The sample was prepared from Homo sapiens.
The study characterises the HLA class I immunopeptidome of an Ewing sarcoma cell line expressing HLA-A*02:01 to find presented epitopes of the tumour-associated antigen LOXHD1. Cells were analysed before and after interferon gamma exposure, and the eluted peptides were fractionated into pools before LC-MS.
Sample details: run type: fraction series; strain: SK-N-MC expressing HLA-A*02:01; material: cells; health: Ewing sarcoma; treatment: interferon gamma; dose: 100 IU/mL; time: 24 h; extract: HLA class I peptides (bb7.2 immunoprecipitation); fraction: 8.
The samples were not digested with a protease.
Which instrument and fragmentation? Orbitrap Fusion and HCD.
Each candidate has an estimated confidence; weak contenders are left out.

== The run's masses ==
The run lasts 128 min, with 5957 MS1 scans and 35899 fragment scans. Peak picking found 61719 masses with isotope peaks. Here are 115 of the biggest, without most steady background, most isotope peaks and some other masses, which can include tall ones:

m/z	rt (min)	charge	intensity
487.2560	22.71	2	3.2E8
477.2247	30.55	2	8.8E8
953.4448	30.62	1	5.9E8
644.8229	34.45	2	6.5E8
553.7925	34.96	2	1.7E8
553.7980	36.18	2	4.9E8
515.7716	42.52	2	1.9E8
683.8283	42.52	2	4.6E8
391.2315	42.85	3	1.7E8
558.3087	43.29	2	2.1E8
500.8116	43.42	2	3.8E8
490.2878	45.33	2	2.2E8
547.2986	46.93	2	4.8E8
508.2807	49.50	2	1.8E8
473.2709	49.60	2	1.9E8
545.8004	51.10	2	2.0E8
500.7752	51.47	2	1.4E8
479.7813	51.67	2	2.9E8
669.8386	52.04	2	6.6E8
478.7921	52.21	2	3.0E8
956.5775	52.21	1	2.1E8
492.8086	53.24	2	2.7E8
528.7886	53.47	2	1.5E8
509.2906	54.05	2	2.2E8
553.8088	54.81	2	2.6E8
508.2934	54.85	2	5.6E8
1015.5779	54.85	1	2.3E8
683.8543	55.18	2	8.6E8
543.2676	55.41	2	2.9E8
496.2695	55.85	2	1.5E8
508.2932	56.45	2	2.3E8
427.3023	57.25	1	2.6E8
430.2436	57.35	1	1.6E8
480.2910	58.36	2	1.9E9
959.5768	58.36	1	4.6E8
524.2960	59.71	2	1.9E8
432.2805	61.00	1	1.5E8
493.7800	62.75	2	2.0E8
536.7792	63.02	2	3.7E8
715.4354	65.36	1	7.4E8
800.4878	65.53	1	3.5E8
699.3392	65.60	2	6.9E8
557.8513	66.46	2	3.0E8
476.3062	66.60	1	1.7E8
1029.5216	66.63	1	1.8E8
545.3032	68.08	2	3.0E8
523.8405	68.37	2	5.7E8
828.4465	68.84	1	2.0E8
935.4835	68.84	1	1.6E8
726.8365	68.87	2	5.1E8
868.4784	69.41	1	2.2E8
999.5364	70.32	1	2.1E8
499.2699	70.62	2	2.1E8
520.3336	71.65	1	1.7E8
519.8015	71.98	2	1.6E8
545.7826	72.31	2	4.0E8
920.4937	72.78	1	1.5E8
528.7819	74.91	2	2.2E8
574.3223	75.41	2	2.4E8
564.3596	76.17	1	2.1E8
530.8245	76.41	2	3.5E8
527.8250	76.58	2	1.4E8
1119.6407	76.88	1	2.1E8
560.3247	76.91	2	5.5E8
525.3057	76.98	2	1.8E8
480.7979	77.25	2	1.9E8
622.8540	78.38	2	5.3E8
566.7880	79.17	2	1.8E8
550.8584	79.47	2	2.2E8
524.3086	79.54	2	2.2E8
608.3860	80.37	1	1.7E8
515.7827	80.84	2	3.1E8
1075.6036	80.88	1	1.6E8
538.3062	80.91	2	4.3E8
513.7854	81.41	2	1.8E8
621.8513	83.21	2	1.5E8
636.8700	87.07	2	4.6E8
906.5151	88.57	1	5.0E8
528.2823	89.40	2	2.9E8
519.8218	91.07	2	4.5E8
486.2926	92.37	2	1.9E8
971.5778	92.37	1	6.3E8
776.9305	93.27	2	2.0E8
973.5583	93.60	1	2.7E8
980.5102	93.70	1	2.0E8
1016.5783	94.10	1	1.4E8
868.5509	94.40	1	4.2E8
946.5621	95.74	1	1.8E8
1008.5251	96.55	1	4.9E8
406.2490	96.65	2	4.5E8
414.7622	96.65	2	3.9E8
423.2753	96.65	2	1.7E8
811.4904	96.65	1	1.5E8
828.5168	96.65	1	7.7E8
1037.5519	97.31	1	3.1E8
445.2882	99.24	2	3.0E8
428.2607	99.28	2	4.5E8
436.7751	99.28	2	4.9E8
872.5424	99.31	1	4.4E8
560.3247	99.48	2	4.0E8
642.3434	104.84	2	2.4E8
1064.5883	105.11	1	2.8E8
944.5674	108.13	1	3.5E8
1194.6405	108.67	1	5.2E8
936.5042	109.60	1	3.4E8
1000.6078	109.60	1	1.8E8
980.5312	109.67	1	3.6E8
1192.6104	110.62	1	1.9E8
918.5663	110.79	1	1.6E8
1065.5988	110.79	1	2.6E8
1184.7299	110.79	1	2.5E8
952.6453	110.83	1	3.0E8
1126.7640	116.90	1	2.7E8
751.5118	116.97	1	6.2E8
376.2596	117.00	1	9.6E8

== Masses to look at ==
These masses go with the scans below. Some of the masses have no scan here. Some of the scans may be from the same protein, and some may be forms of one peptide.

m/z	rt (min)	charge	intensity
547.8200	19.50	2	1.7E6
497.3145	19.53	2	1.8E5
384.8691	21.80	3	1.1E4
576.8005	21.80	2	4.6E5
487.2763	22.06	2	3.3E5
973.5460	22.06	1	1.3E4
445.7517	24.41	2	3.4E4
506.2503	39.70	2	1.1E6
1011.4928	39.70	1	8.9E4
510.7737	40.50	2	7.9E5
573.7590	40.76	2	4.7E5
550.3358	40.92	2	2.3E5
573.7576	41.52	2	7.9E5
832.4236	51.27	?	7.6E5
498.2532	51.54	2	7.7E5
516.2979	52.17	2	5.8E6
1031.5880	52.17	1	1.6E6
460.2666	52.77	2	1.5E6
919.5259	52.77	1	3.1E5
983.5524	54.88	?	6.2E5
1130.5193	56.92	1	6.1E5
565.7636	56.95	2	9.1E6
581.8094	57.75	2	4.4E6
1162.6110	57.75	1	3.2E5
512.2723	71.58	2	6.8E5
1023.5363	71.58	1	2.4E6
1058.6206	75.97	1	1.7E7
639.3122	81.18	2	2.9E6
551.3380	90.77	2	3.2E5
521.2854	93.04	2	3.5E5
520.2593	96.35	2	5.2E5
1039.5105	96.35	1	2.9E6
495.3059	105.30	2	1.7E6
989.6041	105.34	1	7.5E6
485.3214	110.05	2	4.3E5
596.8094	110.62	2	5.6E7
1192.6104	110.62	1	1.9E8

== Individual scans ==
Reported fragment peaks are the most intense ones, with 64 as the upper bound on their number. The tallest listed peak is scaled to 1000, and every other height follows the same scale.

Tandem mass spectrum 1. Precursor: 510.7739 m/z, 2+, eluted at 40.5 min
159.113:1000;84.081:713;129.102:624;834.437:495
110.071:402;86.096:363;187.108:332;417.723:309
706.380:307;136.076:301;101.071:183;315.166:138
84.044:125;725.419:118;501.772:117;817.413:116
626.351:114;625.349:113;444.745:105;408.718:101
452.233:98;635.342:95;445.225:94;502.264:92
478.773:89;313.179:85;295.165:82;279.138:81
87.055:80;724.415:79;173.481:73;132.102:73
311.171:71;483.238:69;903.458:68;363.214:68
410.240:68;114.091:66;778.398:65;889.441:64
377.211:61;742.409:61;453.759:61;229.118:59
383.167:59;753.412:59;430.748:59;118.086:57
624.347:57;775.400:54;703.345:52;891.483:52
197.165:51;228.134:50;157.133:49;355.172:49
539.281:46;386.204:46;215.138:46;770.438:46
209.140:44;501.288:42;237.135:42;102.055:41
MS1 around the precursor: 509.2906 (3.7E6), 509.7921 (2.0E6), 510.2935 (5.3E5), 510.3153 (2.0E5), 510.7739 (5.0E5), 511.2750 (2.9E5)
Call: SVQAKVEM[Oxidation]L 99%
Source protein: Poly [ADP-ribose] polymerase 1 (PARP1, P09874)
Annotation:
* 132.10 = y1 +L
* 279.14 = y2 +M[Oxidation]
* 635.34 = y5 +KVE
* 706.38 = y6 +A
* 834.44 = y7 +Q
* 417.72 = y7^2
* 187.11 = b2 +SV
* 315.17 = b3 +Q
* 386.20 = b4 +A
* 742.41 = b7 +KVE
* 889.44 = b8 +M[Oxidation]
* 445.23 = b8^2
* 114.09 = y1-H2O
* 215.14 = y2-CH4SO
* 770.44 = y7-CH4SO
* 817.41 = y7-NH3
* 408.72 = y7-H2O^2
* 159.11 = a2
* 478.77 = precursor-CH4SO^2
* 501.77 = precursor-H2O^2
* 502.26 = precursor-NH3^2
* 228.13 = int(VQ)
* 229.12 = int(VE)
* 84.04 = imm(E-H2O)
* 84.08 = imm(K-NH3)
* 86.10 = imm(L/I)
* 101.07 = imm(Q)
* 102.06 = imm(E)

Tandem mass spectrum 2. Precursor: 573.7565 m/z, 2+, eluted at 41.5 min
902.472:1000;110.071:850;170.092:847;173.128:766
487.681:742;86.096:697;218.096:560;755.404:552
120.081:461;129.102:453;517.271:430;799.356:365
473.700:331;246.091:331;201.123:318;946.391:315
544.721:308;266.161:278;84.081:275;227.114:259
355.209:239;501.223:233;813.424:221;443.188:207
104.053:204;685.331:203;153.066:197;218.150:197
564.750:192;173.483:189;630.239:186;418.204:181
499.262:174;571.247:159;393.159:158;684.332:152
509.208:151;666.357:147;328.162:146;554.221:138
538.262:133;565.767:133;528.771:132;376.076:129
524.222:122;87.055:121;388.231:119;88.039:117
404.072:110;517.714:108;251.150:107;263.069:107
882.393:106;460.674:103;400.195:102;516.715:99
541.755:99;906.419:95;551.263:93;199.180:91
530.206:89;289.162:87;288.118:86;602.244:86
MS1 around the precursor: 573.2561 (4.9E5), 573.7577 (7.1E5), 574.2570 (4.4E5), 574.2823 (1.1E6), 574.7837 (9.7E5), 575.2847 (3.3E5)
Call: SLM[Oxidation]DLQDTHA 99%
Source protein: Ras GTPase-activating protein nGAP (RASAL2, Q9UJF2)
Annotation:
* 227.11 = y2 +HA
* 328.16 = y3 +T
* 443.19 = y4 +D
* 571.25 = y5 +Q
* 684.33 = y6 +L
* 799.36 = y7 +D
* 946.39 = y8 +M[Oxidation]
* 473.70 = y8^2
* 201.12 = b2 +SL
* 554.22 = y5-NH3
* 882.39 = y8-CH4SO
* 173.13 = a2
* 541.76 = precursor-CH4SO^2
* 564.75 = precursor-H2O^2
* 86.10 = imm(L/I)
* 88.04 = imm(D)
* 104.05 = imm(M)
* 110.07 = imm(H)
Probable co-eluting peptide: NMFGETLHKA, 2+, precursor 574.28. Ions: y2 218.15, b2 246.09, y3 355.21, b3 393.16, y7 755.40, y8 902.47

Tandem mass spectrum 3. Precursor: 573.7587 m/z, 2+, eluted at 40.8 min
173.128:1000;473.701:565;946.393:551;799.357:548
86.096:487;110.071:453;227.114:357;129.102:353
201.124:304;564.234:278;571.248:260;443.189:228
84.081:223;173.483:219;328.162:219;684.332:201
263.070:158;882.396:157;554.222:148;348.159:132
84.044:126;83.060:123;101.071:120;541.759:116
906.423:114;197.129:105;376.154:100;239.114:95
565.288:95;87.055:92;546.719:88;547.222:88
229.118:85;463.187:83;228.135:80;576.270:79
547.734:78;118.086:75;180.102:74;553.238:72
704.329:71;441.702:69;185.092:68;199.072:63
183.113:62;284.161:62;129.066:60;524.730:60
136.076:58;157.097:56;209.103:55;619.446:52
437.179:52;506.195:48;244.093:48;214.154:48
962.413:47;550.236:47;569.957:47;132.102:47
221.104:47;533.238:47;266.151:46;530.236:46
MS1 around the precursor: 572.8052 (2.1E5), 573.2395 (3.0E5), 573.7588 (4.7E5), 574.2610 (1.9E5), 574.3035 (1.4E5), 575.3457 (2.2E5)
The same precursor as scan 2. The peaks in common include that scan's y2, y3, y4, y5, y6, y7, y8 and y8^2.
Call: SLM[Oxidation]DLQDTHA 99%
Source protein: Ras GTPase-activating protein nGAP (RASAL2, Q9UJF2)
Annotation:
* 227.11 = y2 +HA
* 328.16 = y3 +T
* 443.19 = y4 +D
* 571.25 = y5 +Q
* 684.33 = y6 +L
* 799.36 = y7 +D
* 946.39 = y8 +M[Oxidation]
* 473.70 = y8^2
* 201.12 = b2 +SL
* 348.16 = b3 +M[Oxidation]
* 463.19 = b4 +D
* 576.27 = b5 +L
* 704.33 = b6 +Q
* 209.10 = y2-H2O
* 553.24 = y5-H2O
* 554.22 = y5-NH3
* 882.40 = y8-CH4SO
* 441.70 = y8-CH4SO^2
* 183.11 = b2-H2O
* 284.16 = b3-CH4SO
* 173.13 = a2
* 541.76 = precursor-CH4SO^2
* 221.10 = int(TH-H2O)
* 229.12 = int(DL)
* 239.11 = int(TH)
* 244.09 = int(QD)
* 263.07 = int(M[Oxidation]D)
* 376.15 = int(LM[Oxidation]D)
* 84.04 = imm(Q-NH3)
* 86.10 = imm(L/I)
* 101.07 = imm(Q)
* 110.07 = imm(H)

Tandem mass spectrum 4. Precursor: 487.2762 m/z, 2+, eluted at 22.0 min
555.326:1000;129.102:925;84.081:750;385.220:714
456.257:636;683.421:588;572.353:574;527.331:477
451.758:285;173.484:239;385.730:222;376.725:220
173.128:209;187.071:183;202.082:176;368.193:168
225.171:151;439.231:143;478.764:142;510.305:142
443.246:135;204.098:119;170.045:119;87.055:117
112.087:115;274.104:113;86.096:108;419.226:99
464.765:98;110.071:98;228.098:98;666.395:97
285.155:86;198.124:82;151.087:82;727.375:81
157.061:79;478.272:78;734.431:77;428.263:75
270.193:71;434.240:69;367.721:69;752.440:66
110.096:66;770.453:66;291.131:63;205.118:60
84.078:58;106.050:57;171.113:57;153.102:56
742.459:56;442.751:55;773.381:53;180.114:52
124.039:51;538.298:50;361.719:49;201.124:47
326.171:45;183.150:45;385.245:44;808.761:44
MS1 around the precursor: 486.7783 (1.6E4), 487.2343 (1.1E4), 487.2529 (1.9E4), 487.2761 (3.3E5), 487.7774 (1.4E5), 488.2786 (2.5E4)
Call: RLDAVKSNA 99%
Source protein: Catenin delta-1 (CTNND1, O60716)
Annotation:
* 204.10 = y2 +NA
* 291.13 = y3 +S
* 419.23 = y4 +K
* 270.19 = b2 +RL
* 385.22 = b3 +D
* 456.26 = b4 +A
* 555.33 = b5 +V
* 683.42 = b6 +K
* 770.45 = b7 +S
* 385.73 = b7^2
* 442.75 = b8^2 +N
* 187.07 = y2-NH3
* 274.10 = y3-NH3
* 368.19 = b3-NH3
* 439.23 = b4-NH3
* 538.30 = b5-NH3
* 666.40 = b6-NH3
* 752.44 = b7-H2O
* 376.73 = b7-H2O^2
* 434.24 = b8-NH3^2
* 428.26 = a4
* 527.33 = a5
* 742.46 = a7
* 478.27 = precursor-H2O^2
* 478.76 = precursor-NH3^2
* 171.11 = int(AV)
* 202.08 = int(SN)
* 84.08 = imm(K-NH3)
* 86.10 = imm(L/I)
* 87.06 = imm(N)
* 112.09 = imm(R-NH3)

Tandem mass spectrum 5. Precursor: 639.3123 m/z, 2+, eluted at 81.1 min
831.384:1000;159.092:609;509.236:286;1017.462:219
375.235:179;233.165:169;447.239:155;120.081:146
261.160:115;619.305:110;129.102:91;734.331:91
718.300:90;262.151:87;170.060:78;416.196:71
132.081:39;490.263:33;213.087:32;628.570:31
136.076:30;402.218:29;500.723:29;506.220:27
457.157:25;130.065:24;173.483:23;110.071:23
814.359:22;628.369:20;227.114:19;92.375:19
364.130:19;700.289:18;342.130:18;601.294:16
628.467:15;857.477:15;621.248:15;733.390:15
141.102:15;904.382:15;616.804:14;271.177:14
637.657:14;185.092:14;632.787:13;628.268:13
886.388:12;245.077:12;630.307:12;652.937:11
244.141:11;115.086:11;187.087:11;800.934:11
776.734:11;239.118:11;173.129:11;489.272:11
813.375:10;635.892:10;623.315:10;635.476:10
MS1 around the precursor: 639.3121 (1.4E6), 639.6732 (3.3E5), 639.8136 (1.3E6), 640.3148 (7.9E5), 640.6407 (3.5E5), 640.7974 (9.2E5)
Call: FLWPDEDSRL 99%
Source protein: Equilibrative nucleoside transporter 2 (SLC29A2, Q14542)
Annotation:
* 375.24 = y3 +SRL
* 490.26 = y4 +D
* 619.31 = y5 +E
* 734.33 = y6 +D
* 831.38 = y7 +P
* 416.20 = y7^2
* 1017.46 = y8 +W
* 509.24 = y8^2
* 261.16 = b2 +FL
* 447.24 = b3 +W
* 271.18 = y2-NH3
* 601.29 = y5-H2O
* 813.38 = y7-H2O
* 814.36 = y7-NH3
* 500.72 = y8-NH3^2
* 233.17 = a2
* 630.31 = precursor-H2O^2
* 185.09 = int(PD-CO)
* 213.09 = int(PD)
* 244.14 = int(SR)
* 245.08 = int(DE)
* 342.13 = int(PDE)
* 457.16 = int(PDED)
* 700.29 = int(PDEDSR)
* 120.08 = imm(F)
* 159.09 = imm(W)

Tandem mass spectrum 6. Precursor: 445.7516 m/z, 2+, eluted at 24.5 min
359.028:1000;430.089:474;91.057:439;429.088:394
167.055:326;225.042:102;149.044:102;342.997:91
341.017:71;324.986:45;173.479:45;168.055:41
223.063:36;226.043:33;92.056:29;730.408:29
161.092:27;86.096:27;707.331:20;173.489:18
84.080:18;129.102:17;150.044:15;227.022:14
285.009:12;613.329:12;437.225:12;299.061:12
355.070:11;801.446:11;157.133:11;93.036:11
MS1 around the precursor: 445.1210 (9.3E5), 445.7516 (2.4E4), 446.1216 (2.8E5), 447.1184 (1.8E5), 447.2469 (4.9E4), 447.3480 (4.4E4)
Call: KSTNVTVAA 50%
Source protein: DBIRD complex subunit ZNF326 (ZNF326, Q5BKZ1), if the peptide is right
Annotation:
* 161.09 = y2 +AA
* 730.41 = b7
* 801.45 = b8 +A
* 613.33 = b6-H2O
* 84.08 = imm(K-NH3)

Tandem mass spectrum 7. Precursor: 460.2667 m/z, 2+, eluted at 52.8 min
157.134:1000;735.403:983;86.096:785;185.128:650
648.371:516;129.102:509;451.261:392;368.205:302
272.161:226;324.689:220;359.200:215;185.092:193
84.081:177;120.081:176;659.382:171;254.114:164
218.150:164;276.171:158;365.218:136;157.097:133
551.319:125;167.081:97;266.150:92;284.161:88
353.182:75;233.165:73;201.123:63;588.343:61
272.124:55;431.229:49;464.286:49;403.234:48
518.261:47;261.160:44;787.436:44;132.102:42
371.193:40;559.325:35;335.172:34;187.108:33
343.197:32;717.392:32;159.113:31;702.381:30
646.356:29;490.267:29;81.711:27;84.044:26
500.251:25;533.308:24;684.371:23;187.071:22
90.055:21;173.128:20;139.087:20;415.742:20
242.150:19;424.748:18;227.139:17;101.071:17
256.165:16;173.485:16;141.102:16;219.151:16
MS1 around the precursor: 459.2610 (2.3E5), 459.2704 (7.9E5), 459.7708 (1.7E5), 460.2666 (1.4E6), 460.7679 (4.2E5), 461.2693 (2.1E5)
Call: ALSPSVFKA 99%
Source protein: Plasma protease C1 inhibitor (SERPING1, P05155)
Annotation:
* 90.06 = y1 +A
* 218.15 = y2 +K
* 365.22 = y3 +F
* 464.29 = y4 +V
* 551.32 = y5 +S
* 648.37 = y6 +P
* 324.69 = y6^2
* 735.40 = y7 +S
* 368.21 = y7^2
* 424.75 = y8^2 +L
* 185.13 = b2 +AL
* 272.16 = b3 +S
* 702.38 = b7
* 415.74 = b8^2 +K
* 201.12 = y2-NH3
* 533.31 = y5-H2O
* 717.39 = y7-H2O
* 359.20 = y7-H2O^2
* 684.37 = b7-H2O
* 157.13 = a2
* 451.26 = precursor-H2O^2
* 157.10 = int(SP-CO)
* 159.11 = int(SV-CO)
* 167.08 = int(SP-H2O)
* 185.09 = int(SP)
* 187.11 = int(SV)
* 254.11 = int(SPS-H2O)
* 266.15 = int(PSV-H2O)
* 272.12 = int(SPS)
* 276.17 = int(FK)
* 284.16 = int(PSV)
* 371.19 = int(SPSV)
* 431.23 = int(PSVF)
* 559.33 = int(PSVFK)
* 84.08 = imm(K-NH3)
* 86.10 = imm(L/I)
* 120.08 = imm(F)

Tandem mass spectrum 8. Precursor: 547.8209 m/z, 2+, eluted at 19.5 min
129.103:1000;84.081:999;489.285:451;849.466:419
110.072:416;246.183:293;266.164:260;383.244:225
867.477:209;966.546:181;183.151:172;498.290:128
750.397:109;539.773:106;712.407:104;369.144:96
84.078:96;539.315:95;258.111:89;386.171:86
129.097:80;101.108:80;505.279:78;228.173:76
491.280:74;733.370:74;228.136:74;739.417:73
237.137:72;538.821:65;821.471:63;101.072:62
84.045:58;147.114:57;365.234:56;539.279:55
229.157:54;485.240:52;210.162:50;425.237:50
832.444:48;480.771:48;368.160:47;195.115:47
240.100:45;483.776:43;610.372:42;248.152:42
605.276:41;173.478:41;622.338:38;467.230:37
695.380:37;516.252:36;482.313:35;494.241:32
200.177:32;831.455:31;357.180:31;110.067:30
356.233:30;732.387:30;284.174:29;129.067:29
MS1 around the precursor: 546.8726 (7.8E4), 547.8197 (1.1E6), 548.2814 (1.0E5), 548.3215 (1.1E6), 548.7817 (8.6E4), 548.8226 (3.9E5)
Call: KVQEQVHKV 99%
Source protein: Histone-lysine N-methyltransferase, H3 lysine-36 specific (NSD1, Q96L73)
Annotation:
* 246.18 = y2 +KV
* 383.24 = y3 +H
* 482.31 = y4 +V
* 610.37 = y5 +Q
* 739.42 = y6 +E
* 867.48 = y7 +Q
* 966.55 = y8 +V
* 483.78 = y8^2
* 228.17 = b2 +KV
* 356.23 = b3 +Q
* 712.41 = b6 +EQV
* 849.47 = b7 +H
* 425.24 = b7^2
* 489.29 = b8^2 +K
* 229.16 = y2-NH3
* 365.23 = y3-H2O
* 210.16 = b2-H2O
* 695.38 = b6-NH3
* 831.46 = b7-H2O
* 832.44 = b7-NH3
* 480.77 = b8-NH3^2
* 101.11 = a1
* 200.18 = a2
* 821.47 = a7
* 538.82 = precursor-H2O^2
* 539.32 = precursor-NH3^2
* 228.14 = int(VQ)
* 237.14 = int(VH)
* 240.10 = int(QE-H2O)
* 258.11 = int(QE)
* 266.16 = int(HK)
* 357.18 = int(VQE)
* 368.16 = int(QEQ-H2O)
* 386.17 = int(QEQ)
* 485.24 = int(VQEQ)
* 494.24 = int(EQVH)
* 84.05 = imm(E-H2O)
* 84.08 = imm(K-NH3)
* 101.07 = imm(Q)
* 110.07 = imm(H)

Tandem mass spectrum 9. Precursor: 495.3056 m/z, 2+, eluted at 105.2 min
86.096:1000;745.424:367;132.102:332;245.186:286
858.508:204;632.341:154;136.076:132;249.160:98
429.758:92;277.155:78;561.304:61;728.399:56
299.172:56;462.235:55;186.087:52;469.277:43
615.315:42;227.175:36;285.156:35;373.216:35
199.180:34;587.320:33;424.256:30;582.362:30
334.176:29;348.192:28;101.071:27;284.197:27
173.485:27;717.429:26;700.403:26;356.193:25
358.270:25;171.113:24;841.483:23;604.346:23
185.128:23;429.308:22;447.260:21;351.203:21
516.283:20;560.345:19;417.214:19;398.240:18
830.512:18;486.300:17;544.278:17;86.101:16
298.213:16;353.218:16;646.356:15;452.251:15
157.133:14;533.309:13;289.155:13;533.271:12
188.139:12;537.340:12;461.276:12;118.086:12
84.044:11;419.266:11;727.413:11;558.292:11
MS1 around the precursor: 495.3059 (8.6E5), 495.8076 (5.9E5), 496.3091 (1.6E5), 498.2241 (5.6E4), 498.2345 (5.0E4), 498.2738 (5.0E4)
Call: YLGQVAILL 99%
Source protein: Dynein light chain 1, cytoplasmic (DYNLL1, P63167) (or a close relative)
Annotation:
* 132.10 = y1 +L
* 245.19 = y2 +L
* 358.27 = y3 +I
* 429.31 = y4 +A
* 277.16 = b2 +YL
* 334.18 = b3 +G
* 462.24 = b4 +Q
* 561.30 = b5 +V
* 632.34 = b6 +A
* 745.42 = b7 +I
* 858.51 = b8 +L
* 227.18 = y2-H2O
* 544.28 = b5-NH3
* 615.32 = b6-NH3
* 727.41 = b7-H2O
* 728.40 = b7-NH3
* 841.48 = b8-NH3
* 249.16 = a2
* 533.31 = a5
* 604.35 = a6
* 717.43 = a7
* 830.51 = a8
* 486.30 = precursor-H2O^2
* 157.13 = int(AI-CO)
* 171.11 = int(LG)
* 185.13 = int(AI)
* 186.09 = int(GQ)
* 284.20 = int(VAI)
* 285.16 = int(GQV)
* 298.21 = int(AIL)
* 299.17 = int(LGQ)
* 356.19 = int(GQVA)
* 398.24 = int(LGQV)
* 84.04 = imm(Q-NH3)
* 86.10 = imm(L/I)
* 101.07 = imm(Q)
* 136.08 = imm(Y)

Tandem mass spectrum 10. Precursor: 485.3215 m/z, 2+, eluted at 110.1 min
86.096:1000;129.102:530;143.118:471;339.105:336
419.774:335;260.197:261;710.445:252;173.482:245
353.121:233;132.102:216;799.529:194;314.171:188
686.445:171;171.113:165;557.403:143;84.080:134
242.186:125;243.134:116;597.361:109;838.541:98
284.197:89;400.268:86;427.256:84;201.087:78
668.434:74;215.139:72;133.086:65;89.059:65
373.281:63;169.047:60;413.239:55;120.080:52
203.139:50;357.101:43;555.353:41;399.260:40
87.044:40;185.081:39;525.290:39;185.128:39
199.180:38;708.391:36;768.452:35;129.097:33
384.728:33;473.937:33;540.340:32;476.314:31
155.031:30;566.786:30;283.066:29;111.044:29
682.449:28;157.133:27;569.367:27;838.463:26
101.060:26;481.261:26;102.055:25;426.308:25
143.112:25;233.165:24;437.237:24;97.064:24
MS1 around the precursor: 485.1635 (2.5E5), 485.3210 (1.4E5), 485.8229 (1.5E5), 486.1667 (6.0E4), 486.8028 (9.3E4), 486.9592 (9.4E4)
Call: GLLEALLKI 99%
Source protein: THO complex subunit 2 (THOC2, Q8NI27)
Annotation:
* 132.10 = y1 +I
* 260.20 = y2 +K
* 373.28 = y3 +L
* 557.40 = y5 +AL
* 686.45 = y6 +E
* 799.53 = y7 +L
* 400.27 = y7^2
* 171.11 = b2 +GL
* 284.20 = b3 +L
* 413.24 = b4 +E
* 597.36 = b6 +AL
* 710.45 = b7 +L
* 838.54 = b8 +K
* 419.77 = b8^2
* 242.19 = y2-H2O
* 668.43 = y6-H2O
* 143.12 = a2
* 569.37 = a6
* 682.45 = a7
* 476.31 = precursor-H2O^2
* 157.13 = int(AL-CO)
* 185.13 = int(AL)
* 201.09 = int(EA)
* 215.14 = int(LE-CO)
* 243.13 = int(LE)
* 314.17 = int(LEA)
* 426.31 = int(ALLK)
* 427.26 = int(LLEA)
* 84.08 = imm(K-NH3)
* 86.10 = imm(L/I)
* 102.06 = imm(E)

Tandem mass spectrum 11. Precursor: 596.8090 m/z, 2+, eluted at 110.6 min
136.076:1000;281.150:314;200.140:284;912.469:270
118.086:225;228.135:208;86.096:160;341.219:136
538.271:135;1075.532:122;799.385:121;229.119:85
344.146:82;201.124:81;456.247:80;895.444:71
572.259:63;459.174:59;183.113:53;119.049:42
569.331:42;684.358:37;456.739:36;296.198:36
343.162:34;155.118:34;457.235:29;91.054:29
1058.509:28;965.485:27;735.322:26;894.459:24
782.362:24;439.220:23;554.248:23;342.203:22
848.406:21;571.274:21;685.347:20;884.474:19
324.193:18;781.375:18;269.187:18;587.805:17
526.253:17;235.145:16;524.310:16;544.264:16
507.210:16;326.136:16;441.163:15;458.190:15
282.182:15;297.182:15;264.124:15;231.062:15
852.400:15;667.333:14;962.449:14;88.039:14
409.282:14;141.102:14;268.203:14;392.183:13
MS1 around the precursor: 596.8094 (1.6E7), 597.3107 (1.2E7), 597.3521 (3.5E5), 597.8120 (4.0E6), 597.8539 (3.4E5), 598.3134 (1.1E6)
Call: NLIDLDDLYV 99%
Source protein: THO complex subunit 2 (THOC2, Q8NI27)
Annotation:
* 118.09 = y1 +V
* 281.15 = y2 +Y
* 852.40 = y7
* 965.49 = y8 +I
* 228.14 = b2 +NL
* 341.22 = b3 +I
* 456.25 = b4 +D
* 569.33 = b5 +L
* 684.36 = b6 +D
* 799.39 = b7 +D
* 912.47 = b8 +L
* 1075.53 = b9 +Y
* 324.19 = b3-NH3
* 439.22 = b4-NH3
* 667.33 = b6-NH3
* 781.38 = b7-H2O
* 782.36 = b7-NH3
* 894.46 = b8-H2O
* 895.44 = b8-NH3
* 1058.51 = b9-NH3
* 200.14 = a2
* 884.47 = a8
* 587.81 = precursor-H2O^2
* 201.12 = int(ID-CO)
* 229.12 = int(ID)
* 231.06 = int(DD)
* 342.20 = int(LID)
* 344.15 = int(DLD)
* 392.18 = int(DLY)
* 459.17 = int(DLDD)
* 507.21 = int(DDLY)
* 86.10 = imm(L/I)
* 88.04 = imm(D)
* 136.08 = imm(Y)

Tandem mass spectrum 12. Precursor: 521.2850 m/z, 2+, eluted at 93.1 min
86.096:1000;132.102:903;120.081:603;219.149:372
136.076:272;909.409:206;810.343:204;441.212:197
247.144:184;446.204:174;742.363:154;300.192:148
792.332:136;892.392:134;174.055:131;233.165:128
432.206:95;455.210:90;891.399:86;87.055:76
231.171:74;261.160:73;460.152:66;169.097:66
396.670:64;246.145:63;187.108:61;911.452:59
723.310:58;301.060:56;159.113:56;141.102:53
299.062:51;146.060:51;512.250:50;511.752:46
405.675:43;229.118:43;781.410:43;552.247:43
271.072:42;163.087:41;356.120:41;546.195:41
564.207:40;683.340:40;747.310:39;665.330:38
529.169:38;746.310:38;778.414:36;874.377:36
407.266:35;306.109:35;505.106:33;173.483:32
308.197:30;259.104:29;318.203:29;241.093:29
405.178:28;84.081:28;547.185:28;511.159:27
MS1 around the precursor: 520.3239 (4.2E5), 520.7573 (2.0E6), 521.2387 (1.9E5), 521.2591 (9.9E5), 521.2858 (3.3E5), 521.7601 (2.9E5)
Call: FIYTGTLNL 60%; or LFSSFTLNL 35%
The evidence is split between these peptides.
Source protein: Myoneurin (MYNN, Q9NPC7), if the peptide is right
Annotation (top candidate):
* 132.10 = y1 +L
* 246.15 = y2 +N
* 781.41 = y7
* 261.16 = b2 +FI
* 683.34 = b6
* 229.12 = y2-NH3
* 665.33 = b6-H2O
* 778.41 = b7-H2O
* 233.17 = a2
* 86.10 = imm(L/I)
* 87.06 = imm(N)
* 120.08 = imm(F)
* 136.08 = imm(Y)

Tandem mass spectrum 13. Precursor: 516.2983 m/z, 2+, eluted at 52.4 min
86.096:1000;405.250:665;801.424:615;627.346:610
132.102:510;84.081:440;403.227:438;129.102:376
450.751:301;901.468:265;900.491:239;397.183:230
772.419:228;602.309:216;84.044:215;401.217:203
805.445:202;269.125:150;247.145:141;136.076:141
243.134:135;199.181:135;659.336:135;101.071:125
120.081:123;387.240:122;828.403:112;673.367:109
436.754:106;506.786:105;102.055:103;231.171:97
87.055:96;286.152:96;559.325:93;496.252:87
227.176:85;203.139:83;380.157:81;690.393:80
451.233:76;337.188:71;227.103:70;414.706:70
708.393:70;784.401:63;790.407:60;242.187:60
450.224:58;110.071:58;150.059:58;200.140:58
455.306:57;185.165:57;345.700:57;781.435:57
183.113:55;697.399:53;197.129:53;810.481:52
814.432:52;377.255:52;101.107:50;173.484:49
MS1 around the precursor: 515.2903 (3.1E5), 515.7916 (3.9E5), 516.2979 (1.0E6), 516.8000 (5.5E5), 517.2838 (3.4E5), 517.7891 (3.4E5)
Call: KLYPGNQVL 99%
Source protein: Nuclear exosome regulator NRDE2 (NRDE2, Q9H7Z3)
Annotation:
* 132.10 = y1 +L
* 231.17 = y2 +V
* 627.35 = y6
* 790.41 = y7 +Y
* 242.19 = b2 +KL
* 405.25 = b3 +Y
* 559.33 = b5 +PG
* 673.37 = b6 +N
* 337.19 = b6^2
* 801.42 = b7 +Q
* 401.22 = b7^2
* 900.49 = b8 +V
* 450.75 = b8^2
* 387.24 = b3-H2O
* 784.40 = b7-NH3
* 101.11 = a1
* 377.26 = a3
* 269.13 = int(PGN)
* 397.18 = int(PGNQ)
* 496.25 = int(PGNQV)
* 84.04 = imm(Q-NH3)
* 84.08 = imm(K-NH3)
* 86.10 = imm(L/I)
* 87.06 = imm(N)
* 101.07 = imm(Q)
* 136.08 = imm(Y)

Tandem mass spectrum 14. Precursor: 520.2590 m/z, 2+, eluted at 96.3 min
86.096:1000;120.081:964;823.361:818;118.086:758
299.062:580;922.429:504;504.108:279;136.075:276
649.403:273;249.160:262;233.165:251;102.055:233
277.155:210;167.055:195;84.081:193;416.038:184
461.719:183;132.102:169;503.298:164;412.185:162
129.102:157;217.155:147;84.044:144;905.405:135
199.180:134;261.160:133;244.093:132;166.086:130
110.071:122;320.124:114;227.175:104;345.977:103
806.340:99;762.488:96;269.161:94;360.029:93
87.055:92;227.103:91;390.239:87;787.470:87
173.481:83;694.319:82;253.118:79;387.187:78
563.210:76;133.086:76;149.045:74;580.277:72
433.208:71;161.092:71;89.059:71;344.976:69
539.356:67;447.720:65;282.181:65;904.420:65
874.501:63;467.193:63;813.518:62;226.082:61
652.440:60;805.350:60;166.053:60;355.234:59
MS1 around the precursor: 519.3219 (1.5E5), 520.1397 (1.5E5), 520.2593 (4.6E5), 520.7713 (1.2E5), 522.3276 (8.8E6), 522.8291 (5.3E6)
Call: FLDGFNEVV 99%
Source protein: NEDD4-like E3 ubiquitin-protein ligase WWP1 (WWP1, Q9H0M0)
Annotation:
* 118.09 = y1 +V
* 217.16 = y2 +V
* 261.16 = b2 +FL
* 433.21 = b4 +DG
* 580.28 = b5 +F
* 694.32 = b6 +N
* 823.36 = b7 +E
* 922.43 = b8 +V
* 805.35 = b7-H2O
* 806.34 = b7-NH3
* 904.42 = b8-H2O
* 905.41 = b8-NH3
* 233.17 = a2
* 226.08 = int(NE-H2O)
* 244.09 = int(NE)
* 320.12 = int(DGF)
* 84.04 = imm(E-H2O)
* 86.10 = imm(L/I)
* 87.06 = imm(N)
* 102.06 = imm(E)
* 120.08 = imm(F)

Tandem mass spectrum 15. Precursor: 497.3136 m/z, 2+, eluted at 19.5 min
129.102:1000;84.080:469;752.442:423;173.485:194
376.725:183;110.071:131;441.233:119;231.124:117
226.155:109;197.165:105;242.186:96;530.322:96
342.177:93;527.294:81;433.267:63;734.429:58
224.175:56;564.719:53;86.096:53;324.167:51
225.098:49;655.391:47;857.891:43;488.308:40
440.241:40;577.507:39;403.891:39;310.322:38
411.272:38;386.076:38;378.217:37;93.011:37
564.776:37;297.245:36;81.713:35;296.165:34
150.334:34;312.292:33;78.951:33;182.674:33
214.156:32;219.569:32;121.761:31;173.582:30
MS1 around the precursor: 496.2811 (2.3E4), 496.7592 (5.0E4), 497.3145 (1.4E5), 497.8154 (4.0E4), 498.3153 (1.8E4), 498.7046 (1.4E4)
Call: KLPKGKHSV 99%
Source protein: Poly [ADP-ribose] polymerase 1 (PARP1, P09874)
Annotation:
* 342.18 = y3 +HSV
* 527.29 = y5 +GK
* 655.39 = y6 +K
* 752.44 = y7 +P
* 376.73 = y7^2
* 433.27 = y8^2 +L
* 242.19 = b2 +KL
* 324.17 = y3-H2O
* 734.43 = y7-H2O
* 224.18 = b2-H2O
* 488.31 = precursor-H2O^2
* 411.27 = int(PKGK)
* 84.08 = imm(K-NH3)
* 86.10 = imm(L/I)
* 110.07 = imm(H)

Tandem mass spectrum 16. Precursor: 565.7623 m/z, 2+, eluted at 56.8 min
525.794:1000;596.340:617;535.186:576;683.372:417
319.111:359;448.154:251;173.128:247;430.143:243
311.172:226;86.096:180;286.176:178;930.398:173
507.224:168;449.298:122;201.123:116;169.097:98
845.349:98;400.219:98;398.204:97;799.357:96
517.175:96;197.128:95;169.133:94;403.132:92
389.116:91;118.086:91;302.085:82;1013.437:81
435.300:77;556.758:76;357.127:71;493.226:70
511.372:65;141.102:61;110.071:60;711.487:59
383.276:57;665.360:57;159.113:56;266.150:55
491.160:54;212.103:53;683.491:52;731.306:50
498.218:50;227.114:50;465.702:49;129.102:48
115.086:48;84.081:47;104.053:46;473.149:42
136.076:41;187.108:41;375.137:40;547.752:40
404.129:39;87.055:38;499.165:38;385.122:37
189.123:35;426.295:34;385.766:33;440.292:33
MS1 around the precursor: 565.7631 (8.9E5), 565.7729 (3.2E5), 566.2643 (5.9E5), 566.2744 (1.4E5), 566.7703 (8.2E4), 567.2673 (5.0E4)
Relative to scan 2, the neutral mass is about 15.99 Da lighter. Recurring here: that scan's b2, y2 and y7. Moved by the same mass, divided by the ion's charge: that scan's y8 to 930.40, y8^2 to 465.70.
Call: SLMDLQDTHA 90%
Source protein: Ras GTPase-activating protein nGAP (RASAL2, Q9UJF2)
Annotation:
* 227.11 = y2 +HA
* 799.36 = y7
* 930.40 = y8 +M
* 465.70 = y8^2
* 201.12 = b2 +SL
* 173.13 = a2
* 556.76 = precursor-H2O^2
* 86.10 = imm(L/I)
* 104.05 = imm(M)
* 110.07 = imm(H)

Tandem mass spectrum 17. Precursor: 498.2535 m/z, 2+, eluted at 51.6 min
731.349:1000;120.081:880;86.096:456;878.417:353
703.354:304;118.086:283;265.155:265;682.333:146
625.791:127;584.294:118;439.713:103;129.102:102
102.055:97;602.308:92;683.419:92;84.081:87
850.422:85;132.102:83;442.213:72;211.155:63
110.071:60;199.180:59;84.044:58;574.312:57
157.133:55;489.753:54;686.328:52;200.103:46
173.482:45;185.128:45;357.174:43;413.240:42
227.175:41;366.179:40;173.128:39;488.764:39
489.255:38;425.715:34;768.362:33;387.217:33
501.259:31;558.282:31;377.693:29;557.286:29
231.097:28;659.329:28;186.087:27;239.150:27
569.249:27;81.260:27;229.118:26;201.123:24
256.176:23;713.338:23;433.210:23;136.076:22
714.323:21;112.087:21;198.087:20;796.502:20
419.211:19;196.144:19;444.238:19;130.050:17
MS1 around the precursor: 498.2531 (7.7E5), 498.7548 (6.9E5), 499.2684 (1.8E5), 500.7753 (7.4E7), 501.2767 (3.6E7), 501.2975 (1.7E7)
Call: RVMGGTEFV 99%
Source protein: Protein APCDD1 (APCDD1, Q8J025)
Annotation:
* 118.09 = y1 +V
* 265.16 = y2 +F
* 256.18 = b2 +RV
* 387.22 = b3 +M
* 444.24 = b4 +G
* 501.26 = b5 +G
* 602.31 = b6 +T
* 731.35 = b7 +E
* 366.18 = b7^2
* 878.42 = b8 +F
* 439.71 = b8^2
* 239.15 = b2-NH3
* 584.29 = b6-H2O
* 713.34 = b7-H2O
* 714.32 = b7-NH3
* 357.17 = b7-H2O^2
* 574.31 = a6
* 703.35 = a7
* 850.42 = a8
* 231.10 = int(TE)
* 84.04 = imm(E-H2O)
* 102.06 = imm(E)
* 112.09 = imm(R-NH3)
* 120.08 = imm(F)

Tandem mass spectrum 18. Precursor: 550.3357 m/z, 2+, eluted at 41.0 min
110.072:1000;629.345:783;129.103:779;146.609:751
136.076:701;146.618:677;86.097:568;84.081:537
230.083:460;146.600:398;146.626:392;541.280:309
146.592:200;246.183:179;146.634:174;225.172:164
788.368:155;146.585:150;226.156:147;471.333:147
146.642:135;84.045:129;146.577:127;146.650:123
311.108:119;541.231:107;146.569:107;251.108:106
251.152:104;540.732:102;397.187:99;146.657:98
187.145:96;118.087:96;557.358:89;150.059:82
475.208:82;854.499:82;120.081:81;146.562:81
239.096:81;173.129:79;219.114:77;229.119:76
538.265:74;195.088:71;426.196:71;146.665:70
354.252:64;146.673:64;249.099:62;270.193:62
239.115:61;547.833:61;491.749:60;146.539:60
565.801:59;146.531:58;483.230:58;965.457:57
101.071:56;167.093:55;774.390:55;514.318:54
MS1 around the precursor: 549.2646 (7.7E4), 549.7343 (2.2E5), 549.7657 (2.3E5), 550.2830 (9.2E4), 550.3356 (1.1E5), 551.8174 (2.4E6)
Call: RLPFDPKKV 98%
Source protein: E3 ubiquitin-protein ligase RNF166 (RNF166, Q96A37)
Annotation:
* 118.09 = y1 +V
* 246.18 = y2 +K
* 471.33 = y4 +PK
* 270.19 = b2 +RL
* 514.32 = b4 +PF
* 629.35 = b5 +D
* 854.50 = b7 +PK
* 84.08 = imm(K-NH3)
* 86.10 = imm(L/I)
* 120.08 = imm(F)

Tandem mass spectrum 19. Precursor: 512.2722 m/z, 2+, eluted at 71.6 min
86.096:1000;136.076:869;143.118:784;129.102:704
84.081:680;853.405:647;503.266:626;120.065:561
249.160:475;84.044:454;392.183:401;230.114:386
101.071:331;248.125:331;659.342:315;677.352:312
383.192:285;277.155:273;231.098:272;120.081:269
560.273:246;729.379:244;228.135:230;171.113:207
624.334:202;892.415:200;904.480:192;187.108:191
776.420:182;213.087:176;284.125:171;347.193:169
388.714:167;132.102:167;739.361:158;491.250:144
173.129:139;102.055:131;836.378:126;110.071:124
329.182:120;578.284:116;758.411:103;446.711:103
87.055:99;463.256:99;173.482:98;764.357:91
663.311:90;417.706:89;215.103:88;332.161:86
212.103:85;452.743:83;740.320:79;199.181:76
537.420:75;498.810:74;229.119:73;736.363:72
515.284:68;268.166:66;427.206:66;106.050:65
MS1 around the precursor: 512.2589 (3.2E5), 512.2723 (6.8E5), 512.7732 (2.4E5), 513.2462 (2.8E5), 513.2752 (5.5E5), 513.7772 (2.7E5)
Call: YLDVSVVQT 99%
Source protein: Homeobox protein Hox-B13 (HOXB13, Q92826)
Annotation:
* 120.07 = y1 +T
* 248.13 = y2 +Q
* 347.19 = y3 +V
* 277.16 = b2 +YL
* 392.18 = b3 +D
* 491.25 = b4 +V
* 578.28 = b5 +S
* 677.35 = b6 +V
* 776.42 = b7 +V
* 904.48 = b8 +Q
* 102.06 = y1-H2O
* 230.11 = y2-H2O
* 231.10 = y2-NH3
* 329.18 = y3-H2O
* 515.28 = y5-H2O
* 729.38 = y7-H2O
* 560.27 = b5-H2O
* 659.34 = b6-H2O
* 758.41 = b7-H2O
* 249.16 = a2
* 463.26 = a4
* 503.27 = precursor-H2O^2
* 187.11 = int(VS)
* 215.10 = int(DV)
* 228.14 = int(VQ)
* 229.12 = int(LD)
* 84.04 = imm(Q-NH3)
* 86.10 = imm(L/I)
* 101.07 = imm(Q)
* 136.08 = imm(Y)

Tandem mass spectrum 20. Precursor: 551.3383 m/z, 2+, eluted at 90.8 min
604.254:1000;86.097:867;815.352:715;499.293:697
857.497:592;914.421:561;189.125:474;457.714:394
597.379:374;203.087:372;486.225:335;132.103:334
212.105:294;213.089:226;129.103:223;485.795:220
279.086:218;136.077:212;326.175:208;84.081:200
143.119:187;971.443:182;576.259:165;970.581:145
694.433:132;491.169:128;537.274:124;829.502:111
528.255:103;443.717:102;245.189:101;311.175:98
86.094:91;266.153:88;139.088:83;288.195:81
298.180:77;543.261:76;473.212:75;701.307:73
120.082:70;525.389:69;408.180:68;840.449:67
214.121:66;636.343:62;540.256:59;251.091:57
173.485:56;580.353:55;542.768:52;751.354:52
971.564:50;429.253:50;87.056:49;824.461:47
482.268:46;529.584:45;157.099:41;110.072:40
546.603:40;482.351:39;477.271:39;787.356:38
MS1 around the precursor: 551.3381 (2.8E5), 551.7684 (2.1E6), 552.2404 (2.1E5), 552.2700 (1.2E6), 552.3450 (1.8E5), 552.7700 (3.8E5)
Call: RLVLDPYLL 99%
Source protein: Small ribosomal subunit protein uS17m (MRPS17, Q9Y2R5)
Annotation:
* 132.10 = y1 +L
* 245.19 = y2 +L
* 482.35 = b4
* 597.38 = b5 +D
* 694.43 = b6 +P
* 857.50 = b7 +Y
* 429.25 = b7^2
* 970.58 = b8 +L
* 485.80 = b8^2
* 580.35 = b5-NH3
* 829.50 = a7
* 326.18 = int(LDP)
* 86.10 = imm(L/I)
* 136.08 = imm(Y)
Probable co-eluting peptide: M[Oxidation]MPDLPNVGL, 2+, precursor 551.77. Ions: y2 189.13, b2 279.09, y3 288.20, b4 491.17, y5 499.29, b5 604.25, b6 701.31, b7 815.35, y8 824.46, b8 914.42, b9 971.44

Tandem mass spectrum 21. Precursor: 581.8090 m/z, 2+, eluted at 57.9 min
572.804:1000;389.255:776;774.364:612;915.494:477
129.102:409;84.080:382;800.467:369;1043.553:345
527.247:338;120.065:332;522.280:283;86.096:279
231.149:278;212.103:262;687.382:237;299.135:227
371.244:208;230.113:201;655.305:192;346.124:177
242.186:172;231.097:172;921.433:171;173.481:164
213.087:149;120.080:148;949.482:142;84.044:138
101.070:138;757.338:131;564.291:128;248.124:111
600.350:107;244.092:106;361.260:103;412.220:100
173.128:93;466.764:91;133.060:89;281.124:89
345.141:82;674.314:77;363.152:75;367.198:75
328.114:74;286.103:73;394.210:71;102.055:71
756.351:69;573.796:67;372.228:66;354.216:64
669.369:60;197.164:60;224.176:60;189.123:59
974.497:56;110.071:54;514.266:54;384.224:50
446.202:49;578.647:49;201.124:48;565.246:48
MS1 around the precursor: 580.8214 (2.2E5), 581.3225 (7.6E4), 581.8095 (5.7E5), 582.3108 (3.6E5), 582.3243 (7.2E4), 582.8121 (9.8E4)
Call: KLFPNSLDQT 99%
Source protein: Calreticulin (CALR, P27797)
Annotation:
* 120.07 = y1 +T
* 248.12 = y2 +Q
* 363.15 = y3 +D
* 774.36 = y7
* 921.43 = y8 +F
* 242.19 = b2 +KL
* 389.26 = b3 +F
* 600.35 = b5 +PN
* 687.38 = b6 +S
* 800.47 = b7 +L
* 915.49 = b8 +D
* 1043.55 = b9 +Q
* 522.28 = b9^2
* 102.06 = y1-H2O
* 230.11 = y2-H2O
* 231.10 = y2-NH3
* 345.14 = y3-H2O
* 346.12 = y3-NH3
* 756.35 = y7-H2O
* 757.34 = y7-NH3
* 224.18 = b2-H2O
* 371.24 = b3-H2O
* 372.23 = b3-NH3
* 669.37 = b6-H2O
* 361.26 = a3
* 572.80 = precursor-H2O^2
* 173.13 = int(SL-CO)
* 201.12 = int(SL)
* 212.10 = int(PN)
* 244.09 = int(DQ)
* 281.12 = int(PNS-H2O)
* 299.14 = int(PNS)
* 412.22 = int(PNSL)
* 446.20 = int(FPNS)
* 527.25 = int(PNSLD)
* 655.31 = int(PNSLDQ)
* 84.04 = imm(Q-NH3)
* 84.08 = imm(K-NH3)
* 86.10 = imm(L/I)
* 101.07 = imm(Q)
* 120.08 = imm(F)

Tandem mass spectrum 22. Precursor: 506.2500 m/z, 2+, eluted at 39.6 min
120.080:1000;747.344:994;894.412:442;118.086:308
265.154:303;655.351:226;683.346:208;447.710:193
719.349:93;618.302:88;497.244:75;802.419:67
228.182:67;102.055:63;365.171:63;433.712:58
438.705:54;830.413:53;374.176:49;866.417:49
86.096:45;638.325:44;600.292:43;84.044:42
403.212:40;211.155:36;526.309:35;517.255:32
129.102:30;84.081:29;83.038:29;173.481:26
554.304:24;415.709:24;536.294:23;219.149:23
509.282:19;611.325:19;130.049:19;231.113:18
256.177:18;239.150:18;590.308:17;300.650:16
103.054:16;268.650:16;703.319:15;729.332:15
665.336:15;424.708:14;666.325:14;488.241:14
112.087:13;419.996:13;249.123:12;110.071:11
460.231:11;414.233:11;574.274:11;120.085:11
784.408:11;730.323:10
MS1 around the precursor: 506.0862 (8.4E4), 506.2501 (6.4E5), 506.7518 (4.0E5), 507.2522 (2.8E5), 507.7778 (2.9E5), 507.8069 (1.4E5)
Against scan 17, the neutral mass is about 15.99 Da heavier. The peaks in common include that scan's b2, y1 and y2. Shifted by that mass: that scan's b3 to 403.21, b4 to 460.23, b5 to 517.26, b6 to 618.30, b7 to 747.34.
Call: RVM[Oxidation]GGTEFV 99%
Source protein: Protein APCDD1 (APCDD1, Q8J025)
Annotation:
* 118.09 = y1 +V
* 265.15 = y2 +F
* 256.18 = b2 +RV
* 403.21 = b3 +M[Oxidation]
* 460.23 = b4 +G
* 517.26 = b5 +G
* 618.30 = b6 +T
* 747.34 = b7 +E
* 374.18 = b7^2
* 894.41 = b8 +F
* 447.71 = b8^2
* 239.15 = b2-NH3
* 554.30 = b6-CH4SO
* 600.29 = b6-H2O
* 300.65 = b6-H2O^2
* 683.35 = b7-CH4SO
* 729.33 = b7-H2O
* 730.32 = b7-NH3
* 365.17 = b7-H2O^2
* 830.41 = b8-CH4SO
* 438.71 = b8-H2O^2
* 228.18 = a2
* 590.31 = a6
* 719.35 = a7
* 866.42 = a8
* 497.24 = precursor-H2O^2
* 84.04 = imm(E-H2O)
* 102.06 = imm(E)
* 112.09 = imm(R-NH3)
* 120.08 = imm(F)

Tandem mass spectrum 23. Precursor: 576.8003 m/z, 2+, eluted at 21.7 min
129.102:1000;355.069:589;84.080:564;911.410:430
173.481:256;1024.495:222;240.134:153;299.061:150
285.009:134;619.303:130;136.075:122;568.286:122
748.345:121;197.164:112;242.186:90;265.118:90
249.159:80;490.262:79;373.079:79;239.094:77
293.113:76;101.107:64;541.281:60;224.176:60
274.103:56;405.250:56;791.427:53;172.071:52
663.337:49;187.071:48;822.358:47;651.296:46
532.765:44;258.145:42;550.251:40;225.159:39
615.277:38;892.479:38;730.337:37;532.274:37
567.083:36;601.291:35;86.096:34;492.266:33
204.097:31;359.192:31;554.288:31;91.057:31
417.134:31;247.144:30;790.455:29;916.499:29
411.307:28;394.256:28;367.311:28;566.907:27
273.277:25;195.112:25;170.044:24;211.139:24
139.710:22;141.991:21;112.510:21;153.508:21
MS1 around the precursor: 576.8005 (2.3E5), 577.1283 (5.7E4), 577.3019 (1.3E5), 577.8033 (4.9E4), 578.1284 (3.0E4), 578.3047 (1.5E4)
Call: KLYEEKTGNA 99%
Source protein: Poly [ADP-ribose] polymerase 1 (PARP1, P09874)
Annotation:
* 204.10 = y2 +NA
* 490.26 = y5 +KTG
* 619.30 = y6 +E
* 748.35 = y7 +E
* 911.41 = y8 +Y
* 1024.50 = y9 +L
* 242.19 = b2 +KL
* 405.25 = b3 +Y
* 663.34 = b5 +EE
* 791.43 = b6 +K
* 892.48 = b7 +T
* 532.27 = b9^2 +GN
* 187.07 = y2-NH3
* 601.29 = y6-H2O
* 730.34 = y7-H2O
* 224.18 = b2-H2O
* 225.16 = b2-NH3
* 101.11 = a1
* 568.29 = precursor-NH3^2
* 359.19 = int(EKT)
* 550.25 = int(YEEK)
* 84.08 = imm(K-NH3)
* 86.10 = imm(L/I)
* 136.08 = imm(Y)

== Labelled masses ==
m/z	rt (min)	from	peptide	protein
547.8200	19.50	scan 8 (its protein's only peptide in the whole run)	KVQEQVHKV	NSD1 (rests on one peptide)
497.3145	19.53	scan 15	KLPKGKHSV	PARP1
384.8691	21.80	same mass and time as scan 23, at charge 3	KLYEEKTGNA	PARP1
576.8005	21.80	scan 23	KLYEEKTGNA	PARP1
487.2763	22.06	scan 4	RLDAVKSNA	CTNND1
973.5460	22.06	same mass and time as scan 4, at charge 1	RLDAVKSNA	CTNND1
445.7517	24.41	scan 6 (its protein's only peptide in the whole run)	KSTNVTVAA (uncertain)	ZNF326, if the peptide is right (rests on one peptide)
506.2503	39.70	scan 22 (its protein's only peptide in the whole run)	RVM[Oxidation]GGTEFV	APCDD1 (rests on one peptide)
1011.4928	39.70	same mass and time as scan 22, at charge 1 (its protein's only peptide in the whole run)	RVM[Oxidation]GGTEFV	APCDD1 (rests on one peptide)
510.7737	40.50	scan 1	SVQAKVEM[Oxidation]L	PARP1
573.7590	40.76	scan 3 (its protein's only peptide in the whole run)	SLM[Oxidation]DLQDTHA	RASAL2 (rests on one peptide)
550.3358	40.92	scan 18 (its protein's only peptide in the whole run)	RLPFDPKKV	RNF166 (rests on one peptide)
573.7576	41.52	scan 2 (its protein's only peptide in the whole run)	SLM[Oxidation]DLQDTHA	RASAL2 (rests on one peptide)
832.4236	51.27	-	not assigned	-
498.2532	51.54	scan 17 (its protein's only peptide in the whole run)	RVMGGTEFV	APCDD1 (rests on one peptide)
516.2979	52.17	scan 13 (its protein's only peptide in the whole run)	KLYPGNQVL	NRDE2 (rests on one peptide)
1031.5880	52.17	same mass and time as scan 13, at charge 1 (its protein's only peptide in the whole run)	KLYPGNQVL	NRDE2 (rests on one peptide)
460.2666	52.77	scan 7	ALSPSVFKA	SERPING1
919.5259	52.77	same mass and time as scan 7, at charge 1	ALSPSVFKA	SERPING1
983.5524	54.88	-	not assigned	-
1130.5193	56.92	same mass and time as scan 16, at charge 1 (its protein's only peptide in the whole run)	SLMDLQDTHA	RASAL2 (rests on one peptide)
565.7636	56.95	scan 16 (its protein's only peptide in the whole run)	SLMDLQDTHA	RASAL2 (rests on one peptide)
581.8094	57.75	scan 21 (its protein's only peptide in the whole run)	KLFPNSLDQT	CALR (rests on one peptide)
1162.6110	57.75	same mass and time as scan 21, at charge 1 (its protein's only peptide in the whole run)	KLFPNSLDQT	CALR (rests on one peptide)
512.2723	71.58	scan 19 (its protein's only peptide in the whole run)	YLDVSVVQT	HOXB13 (rests on one peptide)
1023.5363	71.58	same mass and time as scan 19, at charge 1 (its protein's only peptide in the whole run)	YLDVSVVQT	HOXB13 (rests on one peptide)
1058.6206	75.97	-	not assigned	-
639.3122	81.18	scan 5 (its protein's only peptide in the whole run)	FLWPDEDSRL	SLC29A2 (rests on one peptide)
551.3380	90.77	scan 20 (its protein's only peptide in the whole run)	RLVLDPYLL	MRPS17 (rests on one peptide)
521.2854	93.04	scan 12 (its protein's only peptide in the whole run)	FIYTGTLNL (uncertain)	MYNN, if the peptide is right (rests on one peptide)
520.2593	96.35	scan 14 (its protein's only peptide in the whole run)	FLDGFNEVV	WWP1 (rests on one peptide)
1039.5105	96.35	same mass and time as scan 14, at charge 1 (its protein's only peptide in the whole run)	FLDGFNEVV	WWP1 (rests on one peptide)
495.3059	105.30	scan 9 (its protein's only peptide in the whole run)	YLGQVAILL	DYNLL1 (or a close relative) (rests on one peptide)
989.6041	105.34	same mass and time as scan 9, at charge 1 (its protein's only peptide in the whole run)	YLGQVAILL	DYNLL1 (or a close relative) (rests on one peptide)
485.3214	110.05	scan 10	GLLEALLKI	THOC2
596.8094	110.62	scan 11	NLIDLDDLYV	THOC2
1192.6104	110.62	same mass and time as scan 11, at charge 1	NLIDLDDLYV	THOC2

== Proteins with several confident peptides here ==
- Scans 1, 15 and 23: 3 peptides of Poly [ADP-ribose] polymerase 1 (PARP1, P09874). These scans cover residues 616-625, 757-765 and 940-948 of its 1014 residues.
- Scans 10 and 11: 2 peptides of THO complex subunit 2 (THOC2, Q8NI27). These scans cover residues 277-286 and 347-355 of its 1593 residues.